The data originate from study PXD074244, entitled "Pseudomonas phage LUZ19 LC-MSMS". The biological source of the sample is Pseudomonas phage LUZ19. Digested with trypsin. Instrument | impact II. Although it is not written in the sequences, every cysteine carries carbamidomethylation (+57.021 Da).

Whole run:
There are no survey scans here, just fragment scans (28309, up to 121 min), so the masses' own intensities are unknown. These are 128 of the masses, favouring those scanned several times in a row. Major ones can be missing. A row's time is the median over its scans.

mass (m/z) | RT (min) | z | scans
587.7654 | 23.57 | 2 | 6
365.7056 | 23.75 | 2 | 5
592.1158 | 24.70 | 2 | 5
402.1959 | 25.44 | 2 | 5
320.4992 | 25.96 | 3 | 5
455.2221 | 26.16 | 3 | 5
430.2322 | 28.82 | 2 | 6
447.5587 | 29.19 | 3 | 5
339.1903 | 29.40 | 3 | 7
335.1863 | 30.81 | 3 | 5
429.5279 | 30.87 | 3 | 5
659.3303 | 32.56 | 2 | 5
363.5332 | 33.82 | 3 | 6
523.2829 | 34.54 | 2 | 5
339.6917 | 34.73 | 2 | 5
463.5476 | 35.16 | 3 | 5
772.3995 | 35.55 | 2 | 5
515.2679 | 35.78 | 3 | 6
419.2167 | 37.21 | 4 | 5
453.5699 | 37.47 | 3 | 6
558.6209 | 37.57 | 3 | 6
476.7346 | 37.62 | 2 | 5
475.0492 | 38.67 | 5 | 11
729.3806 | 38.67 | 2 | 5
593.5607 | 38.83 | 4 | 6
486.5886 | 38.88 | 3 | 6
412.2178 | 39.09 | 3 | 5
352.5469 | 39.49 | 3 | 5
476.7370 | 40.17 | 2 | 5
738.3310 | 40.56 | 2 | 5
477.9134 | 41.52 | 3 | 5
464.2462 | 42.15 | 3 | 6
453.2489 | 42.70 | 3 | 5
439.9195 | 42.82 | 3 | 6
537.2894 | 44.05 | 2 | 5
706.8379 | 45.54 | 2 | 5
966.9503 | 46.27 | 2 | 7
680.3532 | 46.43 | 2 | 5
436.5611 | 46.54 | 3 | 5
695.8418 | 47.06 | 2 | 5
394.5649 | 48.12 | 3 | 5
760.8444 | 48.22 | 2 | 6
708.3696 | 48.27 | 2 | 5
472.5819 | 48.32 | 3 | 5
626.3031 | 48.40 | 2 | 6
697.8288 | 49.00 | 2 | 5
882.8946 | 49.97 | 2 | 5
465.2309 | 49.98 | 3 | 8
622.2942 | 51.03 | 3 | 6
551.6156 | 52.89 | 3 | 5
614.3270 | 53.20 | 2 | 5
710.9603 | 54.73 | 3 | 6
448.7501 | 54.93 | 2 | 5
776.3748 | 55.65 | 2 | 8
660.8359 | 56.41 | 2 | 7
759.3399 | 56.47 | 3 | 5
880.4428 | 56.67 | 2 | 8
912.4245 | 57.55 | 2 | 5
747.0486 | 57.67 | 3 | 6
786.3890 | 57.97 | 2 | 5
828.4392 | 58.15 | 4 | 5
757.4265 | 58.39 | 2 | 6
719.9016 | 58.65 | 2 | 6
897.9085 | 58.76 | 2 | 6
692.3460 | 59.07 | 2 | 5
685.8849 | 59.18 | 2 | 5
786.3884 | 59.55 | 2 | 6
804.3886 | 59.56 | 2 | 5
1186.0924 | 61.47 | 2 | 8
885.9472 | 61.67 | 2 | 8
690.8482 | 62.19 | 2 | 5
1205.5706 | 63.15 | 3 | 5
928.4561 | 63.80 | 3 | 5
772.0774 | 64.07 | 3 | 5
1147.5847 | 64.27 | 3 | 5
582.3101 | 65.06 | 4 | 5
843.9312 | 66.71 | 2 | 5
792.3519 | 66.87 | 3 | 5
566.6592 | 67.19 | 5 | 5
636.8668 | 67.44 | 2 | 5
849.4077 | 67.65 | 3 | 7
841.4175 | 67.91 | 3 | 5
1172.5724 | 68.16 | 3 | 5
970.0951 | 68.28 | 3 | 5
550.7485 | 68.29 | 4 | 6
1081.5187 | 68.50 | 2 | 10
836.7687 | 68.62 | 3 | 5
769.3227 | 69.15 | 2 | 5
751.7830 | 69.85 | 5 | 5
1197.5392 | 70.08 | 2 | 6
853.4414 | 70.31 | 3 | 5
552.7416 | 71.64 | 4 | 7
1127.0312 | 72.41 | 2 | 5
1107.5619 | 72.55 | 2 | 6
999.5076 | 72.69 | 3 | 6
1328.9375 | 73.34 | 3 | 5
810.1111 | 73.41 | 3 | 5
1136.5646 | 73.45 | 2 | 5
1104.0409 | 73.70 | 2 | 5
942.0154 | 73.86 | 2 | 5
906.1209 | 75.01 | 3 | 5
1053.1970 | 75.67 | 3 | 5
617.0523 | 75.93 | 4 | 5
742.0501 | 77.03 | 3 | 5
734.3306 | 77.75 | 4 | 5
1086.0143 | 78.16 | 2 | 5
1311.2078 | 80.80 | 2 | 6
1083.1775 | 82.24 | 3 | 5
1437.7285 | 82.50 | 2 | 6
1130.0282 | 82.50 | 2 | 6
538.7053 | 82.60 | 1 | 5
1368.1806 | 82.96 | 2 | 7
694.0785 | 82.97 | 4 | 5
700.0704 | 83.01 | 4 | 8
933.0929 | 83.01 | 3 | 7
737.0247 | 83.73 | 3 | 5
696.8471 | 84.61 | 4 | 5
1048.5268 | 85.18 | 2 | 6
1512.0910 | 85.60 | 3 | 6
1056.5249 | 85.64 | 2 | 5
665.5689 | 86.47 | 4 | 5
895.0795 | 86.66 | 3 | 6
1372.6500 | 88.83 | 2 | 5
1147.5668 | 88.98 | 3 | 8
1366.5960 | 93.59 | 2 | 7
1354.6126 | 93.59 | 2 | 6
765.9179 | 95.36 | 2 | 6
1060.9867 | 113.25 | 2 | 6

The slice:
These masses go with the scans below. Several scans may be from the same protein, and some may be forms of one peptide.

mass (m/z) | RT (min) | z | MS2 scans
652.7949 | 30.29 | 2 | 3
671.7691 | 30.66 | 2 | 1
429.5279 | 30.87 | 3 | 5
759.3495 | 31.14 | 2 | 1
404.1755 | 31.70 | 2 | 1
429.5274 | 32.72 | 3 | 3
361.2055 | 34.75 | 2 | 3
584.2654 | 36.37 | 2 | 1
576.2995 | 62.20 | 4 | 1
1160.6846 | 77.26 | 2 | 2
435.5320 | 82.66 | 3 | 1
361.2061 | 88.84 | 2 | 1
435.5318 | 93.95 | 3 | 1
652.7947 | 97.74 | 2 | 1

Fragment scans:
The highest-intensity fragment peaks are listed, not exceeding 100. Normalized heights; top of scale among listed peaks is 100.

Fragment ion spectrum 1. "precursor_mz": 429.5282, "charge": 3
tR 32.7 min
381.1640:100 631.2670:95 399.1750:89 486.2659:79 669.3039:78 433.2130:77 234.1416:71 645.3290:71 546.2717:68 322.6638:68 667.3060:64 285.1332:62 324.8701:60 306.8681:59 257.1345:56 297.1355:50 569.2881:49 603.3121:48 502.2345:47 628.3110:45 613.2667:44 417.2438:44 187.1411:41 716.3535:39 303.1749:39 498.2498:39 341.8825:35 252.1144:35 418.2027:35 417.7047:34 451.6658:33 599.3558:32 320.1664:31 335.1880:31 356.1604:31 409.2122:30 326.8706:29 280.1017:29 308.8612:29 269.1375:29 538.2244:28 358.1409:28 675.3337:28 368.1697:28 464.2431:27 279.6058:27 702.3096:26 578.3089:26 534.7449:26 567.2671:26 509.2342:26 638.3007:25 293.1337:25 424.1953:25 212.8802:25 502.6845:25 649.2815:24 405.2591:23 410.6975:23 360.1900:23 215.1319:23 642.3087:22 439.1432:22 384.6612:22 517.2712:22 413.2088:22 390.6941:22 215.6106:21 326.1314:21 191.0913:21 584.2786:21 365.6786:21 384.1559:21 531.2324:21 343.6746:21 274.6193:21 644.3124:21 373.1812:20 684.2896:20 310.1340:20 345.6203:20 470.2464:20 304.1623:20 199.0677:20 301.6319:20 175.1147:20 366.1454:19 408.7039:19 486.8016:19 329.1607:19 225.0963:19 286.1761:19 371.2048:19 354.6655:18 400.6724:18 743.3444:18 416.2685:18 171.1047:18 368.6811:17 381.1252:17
Sequence: HFNVSAEES[-18.0106]ER
Confidence: favoured, 80%
Not ruled out: HFNVSAEESE[-18.0106]R (outside chance, 5%)
The peaks do not settle the modification site.
Source protein: Major capsid protein (gp32, A9J7B7)
Annotated peaks, taking the likeliest candidate: b2 (285.1332) | y2 (304.1623) | y3-NH3 (356.1604) | y3 (373.1812) | b3-H2O (381.1640) | b3 (399.1750) | b4 (498.2498) | y4 (502.2345) | b5-H2O (567.2671) | y5-H2O (613.2667) | y5 (631.2670) | b6-H2O (638.3007) | y6-H2O (684.2896) | y6 (702.3096)

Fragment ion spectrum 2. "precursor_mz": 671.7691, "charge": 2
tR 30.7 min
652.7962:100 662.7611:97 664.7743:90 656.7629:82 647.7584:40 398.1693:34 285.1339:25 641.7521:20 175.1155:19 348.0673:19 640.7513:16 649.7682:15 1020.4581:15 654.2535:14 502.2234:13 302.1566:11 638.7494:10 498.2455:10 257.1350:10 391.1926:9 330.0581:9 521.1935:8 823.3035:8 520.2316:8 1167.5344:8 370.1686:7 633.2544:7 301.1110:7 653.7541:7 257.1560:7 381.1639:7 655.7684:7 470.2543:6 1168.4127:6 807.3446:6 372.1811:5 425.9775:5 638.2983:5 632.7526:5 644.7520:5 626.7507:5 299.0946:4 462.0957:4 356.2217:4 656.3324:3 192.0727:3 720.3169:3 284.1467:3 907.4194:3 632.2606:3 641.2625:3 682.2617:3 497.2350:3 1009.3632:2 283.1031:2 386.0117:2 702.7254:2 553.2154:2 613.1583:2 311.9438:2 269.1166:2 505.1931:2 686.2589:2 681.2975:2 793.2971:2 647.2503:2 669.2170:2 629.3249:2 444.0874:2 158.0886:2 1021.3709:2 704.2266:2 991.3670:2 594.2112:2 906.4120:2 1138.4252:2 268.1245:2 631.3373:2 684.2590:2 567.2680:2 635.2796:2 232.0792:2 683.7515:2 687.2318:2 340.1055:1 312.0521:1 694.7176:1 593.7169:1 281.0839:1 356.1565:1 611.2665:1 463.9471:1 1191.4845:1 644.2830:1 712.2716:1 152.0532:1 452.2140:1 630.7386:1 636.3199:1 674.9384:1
Sequence: no reliable match

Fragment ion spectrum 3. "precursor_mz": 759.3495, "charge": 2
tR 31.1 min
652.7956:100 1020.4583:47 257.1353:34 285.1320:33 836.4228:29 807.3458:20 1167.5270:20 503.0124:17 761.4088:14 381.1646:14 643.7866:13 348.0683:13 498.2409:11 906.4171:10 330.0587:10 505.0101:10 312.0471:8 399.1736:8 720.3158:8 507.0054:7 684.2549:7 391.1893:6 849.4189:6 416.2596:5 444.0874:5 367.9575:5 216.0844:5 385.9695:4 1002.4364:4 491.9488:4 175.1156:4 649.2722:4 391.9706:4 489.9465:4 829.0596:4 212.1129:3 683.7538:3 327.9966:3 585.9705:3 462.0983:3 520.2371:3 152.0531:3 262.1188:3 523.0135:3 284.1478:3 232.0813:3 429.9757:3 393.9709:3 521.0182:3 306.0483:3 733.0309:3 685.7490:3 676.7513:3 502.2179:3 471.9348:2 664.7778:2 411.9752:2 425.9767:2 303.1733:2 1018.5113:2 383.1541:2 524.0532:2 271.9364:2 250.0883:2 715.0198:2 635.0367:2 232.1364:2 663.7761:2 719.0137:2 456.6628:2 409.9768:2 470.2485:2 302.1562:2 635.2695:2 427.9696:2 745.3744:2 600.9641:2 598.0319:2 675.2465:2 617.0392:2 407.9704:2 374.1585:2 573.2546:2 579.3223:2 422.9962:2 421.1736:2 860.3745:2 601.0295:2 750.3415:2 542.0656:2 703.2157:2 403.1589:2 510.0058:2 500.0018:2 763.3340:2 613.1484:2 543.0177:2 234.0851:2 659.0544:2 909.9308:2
Sequence: GRHFNVSAEESER
Confidence: secure, 99%
Source protein: Major capsid protein (gp32, A9J7B7)
Annotated peaks: y1 (175.1156) | y3 (391.1893) | internal HFN (399.1736) | y4-H2O (502.2179) | y4 (520.2371) | y11-H2O++ (643.7866) | y5 (649.2722) | y11++ (652.7956) | y6 (720.3158) | y7 (807.3458) | y8 (906.4171) | y9-H2O (1002.4364) | y9 (1020.4583) | y10 (1167.5270)

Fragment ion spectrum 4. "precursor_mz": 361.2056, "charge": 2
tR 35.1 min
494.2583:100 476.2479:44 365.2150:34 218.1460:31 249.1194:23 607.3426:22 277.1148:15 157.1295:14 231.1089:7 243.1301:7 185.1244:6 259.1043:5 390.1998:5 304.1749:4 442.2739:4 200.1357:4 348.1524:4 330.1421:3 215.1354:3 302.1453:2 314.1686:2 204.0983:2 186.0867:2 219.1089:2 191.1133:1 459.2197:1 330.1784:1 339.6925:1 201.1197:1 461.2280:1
Sequence: AAHPLGR
Confidence: uncertain, 45%
Source protein: Major capsid protein (gp32, A9J7B7), if the peptide is right
Annotated peaks: y4 (442.2739)

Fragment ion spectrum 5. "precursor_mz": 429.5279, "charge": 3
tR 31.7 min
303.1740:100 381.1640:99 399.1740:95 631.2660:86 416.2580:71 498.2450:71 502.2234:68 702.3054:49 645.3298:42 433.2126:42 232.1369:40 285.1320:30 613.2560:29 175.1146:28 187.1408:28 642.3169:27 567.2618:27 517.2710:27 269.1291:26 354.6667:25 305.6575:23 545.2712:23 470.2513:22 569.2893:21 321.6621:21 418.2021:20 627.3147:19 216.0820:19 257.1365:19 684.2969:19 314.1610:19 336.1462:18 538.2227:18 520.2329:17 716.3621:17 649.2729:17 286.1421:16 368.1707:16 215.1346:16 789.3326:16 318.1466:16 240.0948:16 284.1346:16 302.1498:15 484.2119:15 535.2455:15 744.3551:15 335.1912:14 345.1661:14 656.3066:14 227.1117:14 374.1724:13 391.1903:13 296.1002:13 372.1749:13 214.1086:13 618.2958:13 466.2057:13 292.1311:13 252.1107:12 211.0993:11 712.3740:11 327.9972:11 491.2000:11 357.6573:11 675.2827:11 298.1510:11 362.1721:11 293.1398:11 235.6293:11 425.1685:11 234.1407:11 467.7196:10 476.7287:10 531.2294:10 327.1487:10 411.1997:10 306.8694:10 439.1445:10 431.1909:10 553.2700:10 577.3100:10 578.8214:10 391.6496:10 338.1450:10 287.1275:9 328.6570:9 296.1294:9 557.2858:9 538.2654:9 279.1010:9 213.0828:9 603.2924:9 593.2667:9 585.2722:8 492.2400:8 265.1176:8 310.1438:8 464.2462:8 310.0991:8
Relative to scan 3, the neutral mass is about 231.12 Da lighter. The peaks in common include that scan's y1 and y3. Shifted by that mass: that scan's y9 to 789.3326 (y7 here).
Sequence: HFNVSAEE[-18.0106]SER
Confidence: favoured, 65%
Not ruled out: HFNVSAE[-18.0106]ESER (outside chance, 15%); HFNVSAEES[-18.0106]ER (outside chance, 5%)
The peaks do not settle the modification site.
Source protein: Major capsid protein (gp32, A9J7B7)
Annotated peaks, taking the likeliest candidate: y1 (175.1146) | a2 (257.1365) | b5-H2O++ (284.1346) | b2 (285.1320) | y2-NH3 (287.1275) | b5++ (293.1398) | b6++ (328.6570) | y3-NH3 (374.1724) | b3-H2O (381.1640) | y3 (391.1903) | b3 (399.1740) | y4-H2O (484.2119) | b4 (498.2450) | y4 (502.2234) | b5-H2O (567.2618) | b5 (585.2722) | y5-H2O (613.2560) | y5 (631.2660) | b6 (656.3066) | y6-H2O (684.2969) | y6 (702.3054) | y7 (789.3326)

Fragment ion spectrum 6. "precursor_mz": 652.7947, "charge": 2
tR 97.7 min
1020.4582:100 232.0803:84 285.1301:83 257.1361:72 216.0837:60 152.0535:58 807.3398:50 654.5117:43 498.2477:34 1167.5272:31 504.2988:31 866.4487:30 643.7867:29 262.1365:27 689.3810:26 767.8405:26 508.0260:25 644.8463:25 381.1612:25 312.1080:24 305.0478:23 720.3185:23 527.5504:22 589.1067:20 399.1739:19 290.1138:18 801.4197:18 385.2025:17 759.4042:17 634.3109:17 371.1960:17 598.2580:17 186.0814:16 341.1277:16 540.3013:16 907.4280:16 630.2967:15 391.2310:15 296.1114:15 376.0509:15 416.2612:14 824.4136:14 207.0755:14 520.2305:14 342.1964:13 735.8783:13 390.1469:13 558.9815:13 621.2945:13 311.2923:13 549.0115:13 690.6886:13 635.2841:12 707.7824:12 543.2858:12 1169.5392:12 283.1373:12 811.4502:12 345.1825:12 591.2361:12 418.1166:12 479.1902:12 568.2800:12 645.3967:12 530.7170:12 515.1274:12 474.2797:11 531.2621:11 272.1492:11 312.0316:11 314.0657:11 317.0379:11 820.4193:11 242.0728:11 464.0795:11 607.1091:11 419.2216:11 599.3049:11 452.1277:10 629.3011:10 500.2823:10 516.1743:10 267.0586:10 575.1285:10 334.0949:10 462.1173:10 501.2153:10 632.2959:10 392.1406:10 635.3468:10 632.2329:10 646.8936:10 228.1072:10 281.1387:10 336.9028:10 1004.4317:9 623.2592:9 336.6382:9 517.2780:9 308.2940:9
Against scan 3, the neutral mass is about 213.11 Da lighter. Recurring here: scan 3's y4, y6, y7, y9 and y10.
Sequence: HFNVSAEESER
Confidence: secure, 99%
Source protein: Major capsid protein (gp32, A9J7B7)
Annotated peaks: a2 (257.1361) | b2 (285.1301) | b3-H2O (381.1612) | b3 (399.1739) | b4 (498.2477) | b9++ (501.2153) | y4 (520.2305) | parent-H2O++ (643.7867) | y6 (720.3185) | y7 (807.3398) | y9 (1020.4582) | y10 (1167.5272)

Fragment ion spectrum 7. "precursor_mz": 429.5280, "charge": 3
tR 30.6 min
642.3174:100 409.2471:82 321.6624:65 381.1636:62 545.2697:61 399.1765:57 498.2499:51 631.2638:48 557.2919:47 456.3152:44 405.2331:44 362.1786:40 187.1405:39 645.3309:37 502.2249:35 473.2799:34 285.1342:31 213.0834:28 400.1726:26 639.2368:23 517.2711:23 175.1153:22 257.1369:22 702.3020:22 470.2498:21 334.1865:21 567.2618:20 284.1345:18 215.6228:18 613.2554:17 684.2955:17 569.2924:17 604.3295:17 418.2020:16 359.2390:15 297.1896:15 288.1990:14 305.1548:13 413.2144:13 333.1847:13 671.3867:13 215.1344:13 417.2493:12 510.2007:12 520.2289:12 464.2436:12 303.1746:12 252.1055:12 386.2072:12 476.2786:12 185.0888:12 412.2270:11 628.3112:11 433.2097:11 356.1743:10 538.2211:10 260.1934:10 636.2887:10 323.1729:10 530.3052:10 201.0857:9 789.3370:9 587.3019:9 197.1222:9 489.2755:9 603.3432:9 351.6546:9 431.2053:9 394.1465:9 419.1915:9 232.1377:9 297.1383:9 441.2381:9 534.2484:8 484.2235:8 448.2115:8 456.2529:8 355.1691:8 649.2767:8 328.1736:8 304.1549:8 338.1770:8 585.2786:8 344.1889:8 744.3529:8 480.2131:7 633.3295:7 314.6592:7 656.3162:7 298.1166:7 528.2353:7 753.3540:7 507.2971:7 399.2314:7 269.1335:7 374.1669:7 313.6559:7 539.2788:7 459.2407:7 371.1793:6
Sequence: HFNVSAEES[-18.0106]ER
Confidence: outside chance, 35%
Not ruled out: HFNVSAEE[-18.0106]SER (outside chance, 35%); HFNVSAE[-18.0106]ESER (outside chance, 15%); HFNVSAEESE[-18.0106]R (outside chance, 5%)
The peaks do not settle the modification site.
Source protein: Major capsid protein (gp32, A9J7B7)
Annotated peaks, taking the likeliest candidate: a2 (257.1369) | b5-H2O++ (284.1345) | b2 (285.1342) | y6++ (351.6546) | y3-H2O (355.1691) | a3 (371.1793) | b3-H2O (381.1636) | b3 (399.1765) | a4 (470.2498) | y4-H2O (484.2235) | b4 (498.2499) | y4 (502.2249) | b5-H2O (567.2618) | b5 (585.2786) | y5-H2O (613.2554) | y5 (631.2638) | b6 (656.3162) | y6-H2O (684.2955) | y6 (702.3020) | y7 (789.3370)

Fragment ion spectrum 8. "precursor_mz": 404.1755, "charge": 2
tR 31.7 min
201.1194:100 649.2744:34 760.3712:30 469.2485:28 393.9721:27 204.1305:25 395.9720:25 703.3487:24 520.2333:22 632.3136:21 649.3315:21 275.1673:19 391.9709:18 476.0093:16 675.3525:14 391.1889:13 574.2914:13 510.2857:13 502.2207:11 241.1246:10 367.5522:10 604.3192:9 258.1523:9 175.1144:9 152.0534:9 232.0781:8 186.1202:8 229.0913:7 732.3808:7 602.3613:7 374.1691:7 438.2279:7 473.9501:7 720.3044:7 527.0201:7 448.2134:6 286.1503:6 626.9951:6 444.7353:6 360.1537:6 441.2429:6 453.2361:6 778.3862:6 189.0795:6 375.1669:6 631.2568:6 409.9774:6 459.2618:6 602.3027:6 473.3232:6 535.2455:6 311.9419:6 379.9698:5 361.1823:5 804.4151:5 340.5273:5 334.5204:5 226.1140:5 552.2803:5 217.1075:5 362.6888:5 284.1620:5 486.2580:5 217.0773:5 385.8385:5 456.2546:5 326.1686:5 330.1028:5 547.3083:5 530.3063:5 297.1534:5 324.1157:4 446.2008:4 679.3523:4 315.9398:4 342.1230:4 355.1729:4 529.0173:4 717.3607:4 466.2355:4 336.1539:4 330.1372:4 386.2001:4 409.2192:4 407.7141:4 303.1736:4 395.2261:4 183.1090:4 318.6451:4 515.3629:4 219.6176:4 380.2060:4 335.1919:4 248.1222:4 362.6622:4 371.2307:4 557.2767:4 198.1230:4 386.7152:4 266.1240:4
Relative to scan 3, this peptide measures about 710.35 Da lighter. Recurring here: that scan's y3, y4, y5 and y6.
Sequence: SAEESER
Confidence: favoured, 80%
Source protein: Major capsid protein (gp32, A9J7B7), if the peptide is right
Annotated peaks: y2-H2O (286.1503) | y3-NH3 (374.1691) | y3 (391.1889) | y4-H2O (502.2207) | y4 (520.2333) | y5-H2O (631.2568) | y5 (649.2744) | y6 (720.3044)

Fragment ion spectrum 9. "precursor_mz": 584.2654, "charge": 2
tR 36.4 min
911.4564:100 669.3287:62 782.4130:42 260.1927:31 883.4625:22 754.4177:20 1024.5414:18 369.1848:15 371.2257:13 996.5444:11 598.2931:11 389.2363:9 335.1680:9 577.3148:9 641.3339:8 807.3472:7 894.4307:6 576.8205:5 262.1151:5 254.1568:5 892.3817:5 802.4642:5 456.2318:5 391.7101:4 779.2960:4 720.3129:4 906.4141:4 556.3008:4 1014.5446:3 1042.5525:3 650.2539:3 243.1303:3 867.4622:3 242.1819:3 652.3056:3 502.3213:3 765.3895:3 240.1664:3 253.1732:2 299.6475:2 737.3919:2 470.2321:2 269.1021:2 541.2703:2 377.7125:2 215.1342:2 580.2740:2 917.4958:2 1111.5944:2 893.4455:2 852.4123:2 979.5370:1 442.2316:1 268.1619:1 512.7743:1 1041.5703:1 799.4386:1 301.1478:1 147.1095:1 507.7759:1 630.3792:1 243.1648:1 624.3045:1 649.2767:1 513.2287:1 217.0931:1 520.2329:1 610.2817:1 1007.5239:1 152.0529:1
Compared with scan 6, this peptide measures about 137.06 Da lighter. The peaks in common include that scan's y4, y6 and y7. Moved by the same mass: that scan's b3 to 262.1151 (b2 here).
Sequence: FNVSAEESER
Confidence: favoured, 75%
Source protein: Major capsid protein (gp32, A9J7B7), if the peptide is right
Annotated peaks: b2 (262.1151) | y4 (520.2329) | y5 (649.2767) | y6 (720.3129) | y7 (807.3472) | y8 (906.4141)

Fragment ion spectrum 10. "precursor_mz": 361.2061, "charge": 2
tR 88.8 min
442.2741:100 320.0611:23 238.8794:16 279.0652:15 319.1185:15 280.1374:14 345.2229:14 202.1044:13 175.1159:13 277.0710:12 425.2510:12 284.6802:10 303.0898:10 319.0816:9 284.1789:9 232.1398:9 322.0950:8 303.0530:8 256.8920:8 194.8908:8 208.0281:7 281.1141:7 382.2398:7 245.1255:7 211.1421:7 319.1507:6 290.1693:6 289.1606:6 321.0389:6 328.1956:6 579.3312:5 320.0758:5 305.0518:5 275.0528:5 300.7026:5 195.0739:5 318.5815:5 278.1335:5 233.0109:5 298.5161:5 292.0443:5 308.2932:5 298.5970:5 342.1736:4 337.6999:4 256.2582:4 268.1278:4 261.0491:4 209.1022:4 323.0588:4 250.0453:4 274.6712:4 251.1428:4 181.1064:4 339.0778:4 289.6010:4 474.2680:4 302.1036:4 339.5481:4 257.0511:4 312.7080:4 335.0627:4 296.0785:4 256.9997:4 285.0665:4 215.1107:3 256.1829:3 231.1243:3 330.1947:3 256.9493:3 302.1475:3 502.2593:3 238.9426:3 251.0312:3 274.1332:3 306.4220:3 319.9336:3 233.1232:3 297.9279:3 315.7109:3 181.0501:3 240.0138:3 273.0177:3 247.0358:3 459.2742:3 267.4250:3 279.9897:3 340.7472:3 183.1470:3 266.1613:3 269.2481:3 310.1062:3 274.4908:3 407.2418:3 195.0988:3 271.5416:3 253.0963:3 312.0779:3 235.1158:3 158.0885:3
Sequence: AAHPLGR
Confidence: secure, 98%
Source protein: Major capsid protein (gp32, A9J7B7)
Annotated peaks: y1-NH3 (158.0885) | y1 (175.1159) | y2-NH3 (215.1107) | y2 (232.1398) | b3 (280.1374) | y5++ (290.1693) | y3-NH3 (328.1956) | y3 (345.2229) | y4-NH3 (425.2510) | y4 (442.2741) | y5 (579.3312)

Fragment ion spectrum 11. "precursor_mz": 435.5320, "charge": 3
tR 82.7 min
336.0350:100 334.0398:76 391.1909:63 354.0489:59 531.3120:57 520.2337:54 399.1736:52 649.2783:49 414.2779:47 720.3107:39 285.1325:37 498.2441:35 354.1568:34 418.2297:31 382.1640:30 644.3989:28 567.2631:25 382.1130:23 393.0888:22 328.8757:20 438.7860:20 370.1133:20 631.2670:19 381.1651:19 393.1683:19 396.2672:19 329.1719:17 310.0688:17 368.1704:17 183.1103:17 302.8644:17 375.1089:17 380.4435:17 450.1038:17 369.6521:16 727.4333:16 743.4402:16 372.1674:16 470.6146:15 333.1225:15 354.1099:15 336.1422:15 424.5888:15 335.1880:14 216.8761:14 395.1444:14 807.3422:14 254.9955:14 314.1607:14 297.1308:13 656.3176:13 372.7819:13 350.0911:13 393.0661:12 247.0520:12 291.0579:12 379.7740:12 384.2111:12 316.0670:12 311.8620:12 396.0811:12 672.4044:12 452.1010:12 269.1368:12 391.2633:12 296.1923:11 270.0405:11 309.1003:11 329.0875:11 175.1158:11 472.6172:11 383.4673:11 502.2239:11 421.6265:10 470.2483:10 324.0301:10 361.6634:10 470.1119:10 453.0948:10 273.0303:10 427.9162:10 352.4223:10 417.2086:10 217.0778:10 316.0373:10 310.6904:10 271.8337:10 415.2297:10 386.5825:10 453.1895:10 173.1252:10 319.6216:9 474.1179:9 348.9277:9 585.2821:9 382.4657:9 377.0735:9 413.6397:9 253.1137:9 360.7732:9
The same neutral mass as scan 6, at another charge, but 15 min earlier. Shared peaks include that scan's b2, b3, b4, y4, y6 and y7.
Sequence: HFNVSAEESER
Confidence: secure, 99%
Source protein: Major capsid protein (gp32, A9J7B7)
Annotated peaks: y1 (175.1158) | b2 (285.1325) | b3-H2O (381.1651) | y3 (391.1909) | b3 (399.1736) | a4 (470.2483) | b4 (498.2441) | y4-H2O (502.2239) | y4 (520.2337) | b5-H2O (567.2631) | b5 (585.2821) | y5-H2O (631.2670) | y5 (649.2783) | b6 (656.3176) | y6 (720.3107) | y7 (807.3422)

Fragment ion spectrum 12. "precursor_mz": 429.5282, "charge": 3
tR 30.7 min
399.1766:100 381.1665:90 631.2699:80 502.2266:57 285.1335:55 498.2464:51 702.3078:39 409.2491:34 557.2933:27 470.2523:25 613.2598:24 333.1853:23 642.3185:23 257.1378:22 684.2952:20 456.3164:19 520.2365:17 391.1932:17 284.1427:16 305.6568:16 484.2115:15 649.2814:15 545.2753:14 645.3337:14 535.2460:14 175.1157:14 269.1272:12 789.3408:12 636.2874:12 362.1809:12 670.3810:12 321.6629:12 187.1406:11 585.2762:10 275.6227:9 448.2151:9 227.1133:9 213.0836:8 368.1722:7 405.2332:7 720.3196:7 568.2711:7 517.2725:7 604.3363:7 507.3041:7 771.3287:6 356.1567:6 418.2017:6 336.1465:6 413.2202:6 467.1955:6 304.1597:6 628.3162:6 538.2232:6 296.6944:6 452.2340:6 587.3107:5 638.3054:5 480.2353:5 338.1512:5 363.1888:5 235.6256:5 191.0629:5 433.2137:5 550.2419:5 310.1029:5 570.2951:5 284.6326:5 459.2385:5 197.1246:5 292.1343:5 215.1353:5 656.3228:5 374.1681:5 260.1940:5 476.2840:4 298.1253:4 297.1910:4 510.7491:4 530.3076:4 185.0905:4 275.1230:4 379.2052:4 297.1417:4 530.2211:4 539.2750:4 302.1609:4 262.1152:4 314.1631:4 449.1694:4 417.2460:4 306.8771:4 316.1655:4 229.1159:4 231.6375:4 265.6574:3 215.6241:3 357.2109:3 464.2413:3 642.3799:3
Relative to scan 11, this peptide measures about 18.01 Da lighter. The peaks in common include that scan's b2, b3, b4, b5, b6, y1 and y3. Moved by the same mass: that scan's y4 to 502.2266, y5 to 631.2699, y6 to 702.3078, y7 to 789.3408.
Sequence: HFNVSAEE[-18.0106]SER
Confidence: uncertain, 60%
Not ruled out: HFNVSAE[-18.0106]ESER (outside chance, 25%)
The peaks do not settle the modification site.
Source protein: Major capsid protein (gp32, A9J7B7)
Annotated peaks, taking the likeliest candidate: y1 (175.1157) | a2 (257.1378) | b5-H2O++ (284.1427) | b5-NH3++ (284.6326) | b2 (285.1335) | y2 (304.1597) | y3-NH3 (374.1681) | b3-H2O (381.1665) | y3 (391.1932) | b3 (399.1766) | a4 (470.2523) | b4-H2O (480.2353) | y4-H2O (484.2115) | b4 (498.2464) | y4 (502.2266) | b5 (585.2762) | y5-H2O (613.2598) | a6 (628.3162) | y5 (631.2699) | b6-H2O (638.3054) | b6 (656.3228) | y6-H2O (684.2952) | y6 (702.3078) | y7-H2O (771.3287) | y7 (789.3408)

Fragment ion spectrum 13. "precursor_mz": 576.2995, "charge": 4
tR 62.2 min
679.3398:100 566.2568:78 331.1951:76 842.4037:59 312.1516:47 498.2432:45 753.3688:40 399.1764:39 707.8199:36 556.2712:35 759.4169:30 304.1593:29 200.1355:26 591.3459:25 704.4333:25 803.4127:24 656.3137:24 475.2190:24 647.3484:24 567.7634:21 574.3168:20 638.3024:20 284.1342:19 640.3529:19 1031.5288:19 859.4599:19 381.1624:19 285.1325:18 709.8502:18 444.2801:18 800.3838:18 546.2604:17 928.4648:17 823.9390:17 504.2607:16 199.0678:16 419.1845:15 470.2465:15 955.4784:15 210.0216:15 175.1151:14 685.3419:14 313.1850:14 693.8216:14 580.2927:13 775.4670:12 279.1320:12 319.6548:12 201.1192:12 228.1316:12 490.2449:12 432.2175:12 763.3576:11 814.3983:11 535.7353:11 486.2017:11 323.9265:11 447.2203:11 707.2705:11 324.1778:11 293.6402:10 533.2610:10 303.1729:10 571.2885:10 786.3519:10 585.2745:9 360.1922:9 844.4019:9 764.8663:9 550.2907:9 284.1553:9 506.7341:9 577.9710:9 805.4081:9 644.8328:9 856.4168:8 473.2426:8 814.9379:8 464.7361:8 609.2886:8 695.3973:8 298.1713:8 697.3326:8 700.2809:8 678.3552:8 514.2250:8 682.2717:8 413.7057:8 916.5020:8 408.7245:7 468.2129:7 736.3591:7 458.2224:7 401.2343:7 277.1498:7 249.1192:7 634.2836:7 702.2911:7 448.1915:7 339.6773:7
Compared with scan 6, the neutral mass is about 997.59 Da heavier. The peaks in common include that scan's b2, b3 and b4.
Sequence: HFNVSAEESERQIALFLPSK
Confidence: secure, 99%
Source protein: Major capsid protein (gp32, A9J7B7)
Annotated peaks: b5-H2O++ (284.1342) | b2 (285.1325) | y3-H2O (313.1850) | b6-H2O++ (319.6548) | y3 (331.1951) | b3-H2O (381.1624) | b3 (399.1764) | y4 (444.2801) | a4 (470.2465) | b4 (498.2432) | b15+++ (571.2885) | y5-NH3 (574.3168) | b5 (585.2745) | y5 (591.3459) | b6-H2O (638.3024) | b6 (656.3137) | y6 (704.4333) | b12++ (707.8199) | y13++ (759.4169) | y7 (775.4670) | y14-H2O++ (814.9379) | y14++ (823.9390) | b15++ (856.4168) | y15++ (859.4599)

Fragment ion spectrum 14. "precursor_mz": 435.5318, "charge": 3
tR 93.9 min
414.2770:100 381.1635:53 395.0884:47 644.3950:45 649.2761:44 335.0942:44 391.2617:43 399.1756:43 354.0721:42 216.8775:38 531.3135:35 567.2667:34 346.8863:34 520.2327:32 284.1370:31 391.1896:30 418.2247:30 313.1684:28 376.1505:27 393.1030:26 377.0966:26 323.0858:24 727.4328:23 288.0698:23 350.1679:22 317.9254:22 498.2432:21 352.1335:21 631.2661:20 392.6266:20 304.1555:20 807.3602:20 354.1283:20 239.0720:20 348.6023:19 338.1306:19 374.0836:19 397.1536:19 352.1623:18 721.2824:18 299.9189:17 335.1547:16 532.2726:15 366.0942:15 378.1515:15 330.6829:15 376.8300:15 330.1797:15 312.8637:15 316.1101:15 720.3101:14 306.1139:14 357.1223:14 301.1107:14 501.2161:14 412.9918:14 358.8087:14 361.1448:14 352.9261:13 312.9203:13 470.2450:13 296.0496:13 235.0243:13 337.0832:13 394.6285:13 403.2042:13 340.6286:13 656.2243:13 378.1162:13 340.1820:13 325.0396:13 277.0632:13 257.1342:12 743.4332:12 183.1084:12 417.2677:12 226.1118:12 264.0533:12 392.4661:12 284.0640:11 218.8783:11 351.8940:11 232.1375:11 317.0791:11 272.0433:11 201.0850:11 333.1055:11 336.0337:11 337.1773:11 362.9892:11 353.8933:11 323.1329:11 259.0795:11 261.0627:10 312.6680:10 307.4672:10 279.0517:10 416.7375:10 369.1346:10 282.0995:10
Same precursor as scan 11, but 11 min later. Shared peaks include that scan's b3, b4, y3, y4, y5 and y6.
Sequence: HFNVSAEESER
Confidence: secure, 99%
Source protein: Major capsid protein (gp32, A9J7B7)
Annotated peaks: a2 (257.1342) | b5-H2O++ (284.1370) | y2 (304.1555) | b3-H2O (381.1635) | y3 (391.1896) | b3 (399.1756) | a4 (470.2450) | b4 (498.2432) | b9++ (501.2161) | y4 (520.2327) | b5-H2O (567.2667) | y5-H2O (631.2661) | y5 (649.2761) | y6 (720.3101)

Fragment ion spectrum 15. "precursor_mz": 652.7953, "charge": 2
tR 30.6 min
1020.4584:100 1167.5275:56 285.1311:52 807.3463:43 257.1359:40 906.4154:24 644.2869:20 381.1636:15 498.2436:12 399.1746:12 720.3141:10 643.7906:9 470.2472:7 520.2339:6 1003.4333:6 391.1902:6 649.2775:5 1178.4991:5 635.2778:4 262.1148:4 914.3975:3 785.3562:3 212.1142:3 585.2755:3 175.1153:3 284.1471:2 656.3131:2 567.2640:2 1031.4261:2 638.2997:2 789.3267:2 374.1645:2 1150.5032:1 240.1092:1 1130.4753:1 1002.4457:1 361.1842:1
Same precursor as scan 6, but 67 min earlier. The peaks in common include scan 6's b2, b3, b4, y4, y6, y7, y9 and y10.
Sequence: HFNVSAEESER
Confidence: secure, 99%
Source protein: Major capsid protein (gp32, A9J7B7)
Annotated peaks: a2 (257.1359) | b2 (285.1311) | internal FNV (361.1842) | y3-NH3 (374.1645) | b3-H2O (381.1636) | y3 (391.1902) | b3 (399.1746) | a4 (470.2472) | b4 (498.2436) | y4 (520.2339) | b5-H2O (567.2640) | b5 (585.2755) | b6-H2O (638.2997) | parent-H2O++ (643.7906) | parent-NH3++ (644.2869) | y5 (649.2775) | b6 (656.3131) | y6 (720.3141) | b7 (785.3562) | y7-H2O (789.3267) | y7 (807.3463) | y8 (906.4154) | b8 (914.3975) | y9-H2O (1002.4457) | y9-NH3 (1003.4333) | y9 (1020.4584) | b10 (1130.4753) | y10-NH3 (1150.5032) | y10 (1167.5275)

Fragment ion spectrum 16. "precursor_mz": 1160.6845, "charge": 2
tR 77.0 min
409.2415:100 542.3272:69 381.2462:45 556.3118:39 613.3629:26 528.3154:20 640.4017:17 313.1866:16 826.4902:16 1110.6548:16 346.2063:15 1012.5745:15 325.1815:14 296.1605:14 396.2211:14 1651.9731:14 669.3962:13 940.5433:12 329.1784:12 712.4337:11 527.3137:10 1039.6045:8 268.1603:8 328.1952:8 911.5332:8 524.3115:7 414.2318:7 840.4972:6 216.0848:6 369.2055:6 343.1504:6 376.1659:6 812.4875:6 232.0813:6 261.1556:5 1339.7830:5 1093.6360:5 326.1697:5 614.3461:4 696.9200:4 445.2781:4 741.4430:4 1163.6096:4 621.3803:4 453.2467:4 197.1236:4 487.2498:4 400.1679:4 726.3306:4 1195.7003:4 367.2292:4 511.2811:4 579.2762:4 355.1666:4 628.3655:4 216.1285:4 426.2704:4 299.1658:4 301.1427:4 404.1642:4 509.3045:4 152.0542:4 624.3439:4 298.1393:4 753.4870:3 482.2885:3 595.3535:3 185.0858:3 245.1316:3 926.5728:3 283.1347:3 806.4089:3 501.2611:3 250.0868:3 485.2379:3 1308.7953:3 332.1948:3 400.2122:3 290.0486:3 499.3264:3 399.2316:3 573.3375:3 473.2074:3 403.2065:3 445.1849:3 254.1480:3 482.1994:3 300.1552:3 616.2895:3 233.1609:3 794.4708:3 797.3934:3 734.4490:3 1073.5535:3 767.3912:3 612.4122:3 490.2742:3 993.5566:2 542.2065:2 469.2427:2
Sequence: [-17.0265]-QIALFLPSKTLITAQVAPVQAK
Confidence: secure, 99%
Source protein: Major capsid protein (gp32, A9J7B7)
Annotated peaks: a3 (268.1603) | b3 (296.1605) | internal PSK (313.1866) | y3-H2O (328.1952) | y3-NH3 (329.1784) | internal ALF (332.1948) | y3 (346.2063) | a4 (381.2462) | internal QVAP (396.2211) | b4 (409.2415) | internal PSKT (414.2318) | internal LPSK (426.2704) | y4 (445.2781) | a5 (528.3154) | y5 (542.3272) | b5 (556.3118) | y6 (613.3629) | internal PSKTLI (640.4017) | b6 (669.3962) | b13-NH3++ (696.9200) | y7 (712.4337) | y14++ (734.4490) | y16++ (826.4902) | y8 (840.4972) | y9 (911.5332) | y10 (1012.5745) | y20-H2O++ (1039.6045) | b11 (1195.7003) | b12 (1308.7953) | y13 (1339.7830) | y16 (1651.9731)

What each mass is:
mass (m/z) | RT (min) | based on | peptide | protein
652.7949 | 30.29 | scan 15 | HFNVSAEESER | gp32
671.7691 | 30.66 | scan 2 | unassigned | -
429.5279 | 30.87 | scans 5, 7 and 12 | HFNVSAEE[-18.0106]SER (site uncertain) | gp32
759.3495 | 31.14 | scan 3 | GRHFNVSAEESER | gp32
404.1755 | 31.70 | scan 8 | SAEESER (uncertain) | gp32, if the peptide is right
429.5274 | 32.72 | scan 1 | HFNVSAEES[-18.0106]ER (site uncertain) | gp32
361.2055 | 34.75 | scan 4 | AAHPLGR (only a guess) | gp32, if the peptide is right
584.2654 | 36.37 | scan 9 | FNVSAEESER (uncertain) | gp32, if the peptide is right
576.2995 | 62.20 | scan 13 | HFNVSAEESERQIALFLPSK | gp32
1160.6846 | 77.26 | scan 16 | [-17.0265]-QIALFLPSKTLITAQVAPVQAK | gp32
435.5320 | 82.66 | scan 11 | HFNVSAEESER | gp32
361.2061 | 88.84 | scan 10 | AAHPLGR | gp32
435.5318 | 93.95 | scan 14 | HFNVSAEESER | gp32
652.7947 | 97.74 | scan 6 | HFNVSAEESER | gp32

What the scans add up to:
- Scans 1, 3, 5, 6, 7, 10, 11, 12, 13, 14, 15 and 16: 5 peptides of Major capsid protein (gp32, A9J7B7). These scans cover residues 253-292 of its 335 residues. Scans 4, 8 and 9 may belong here too.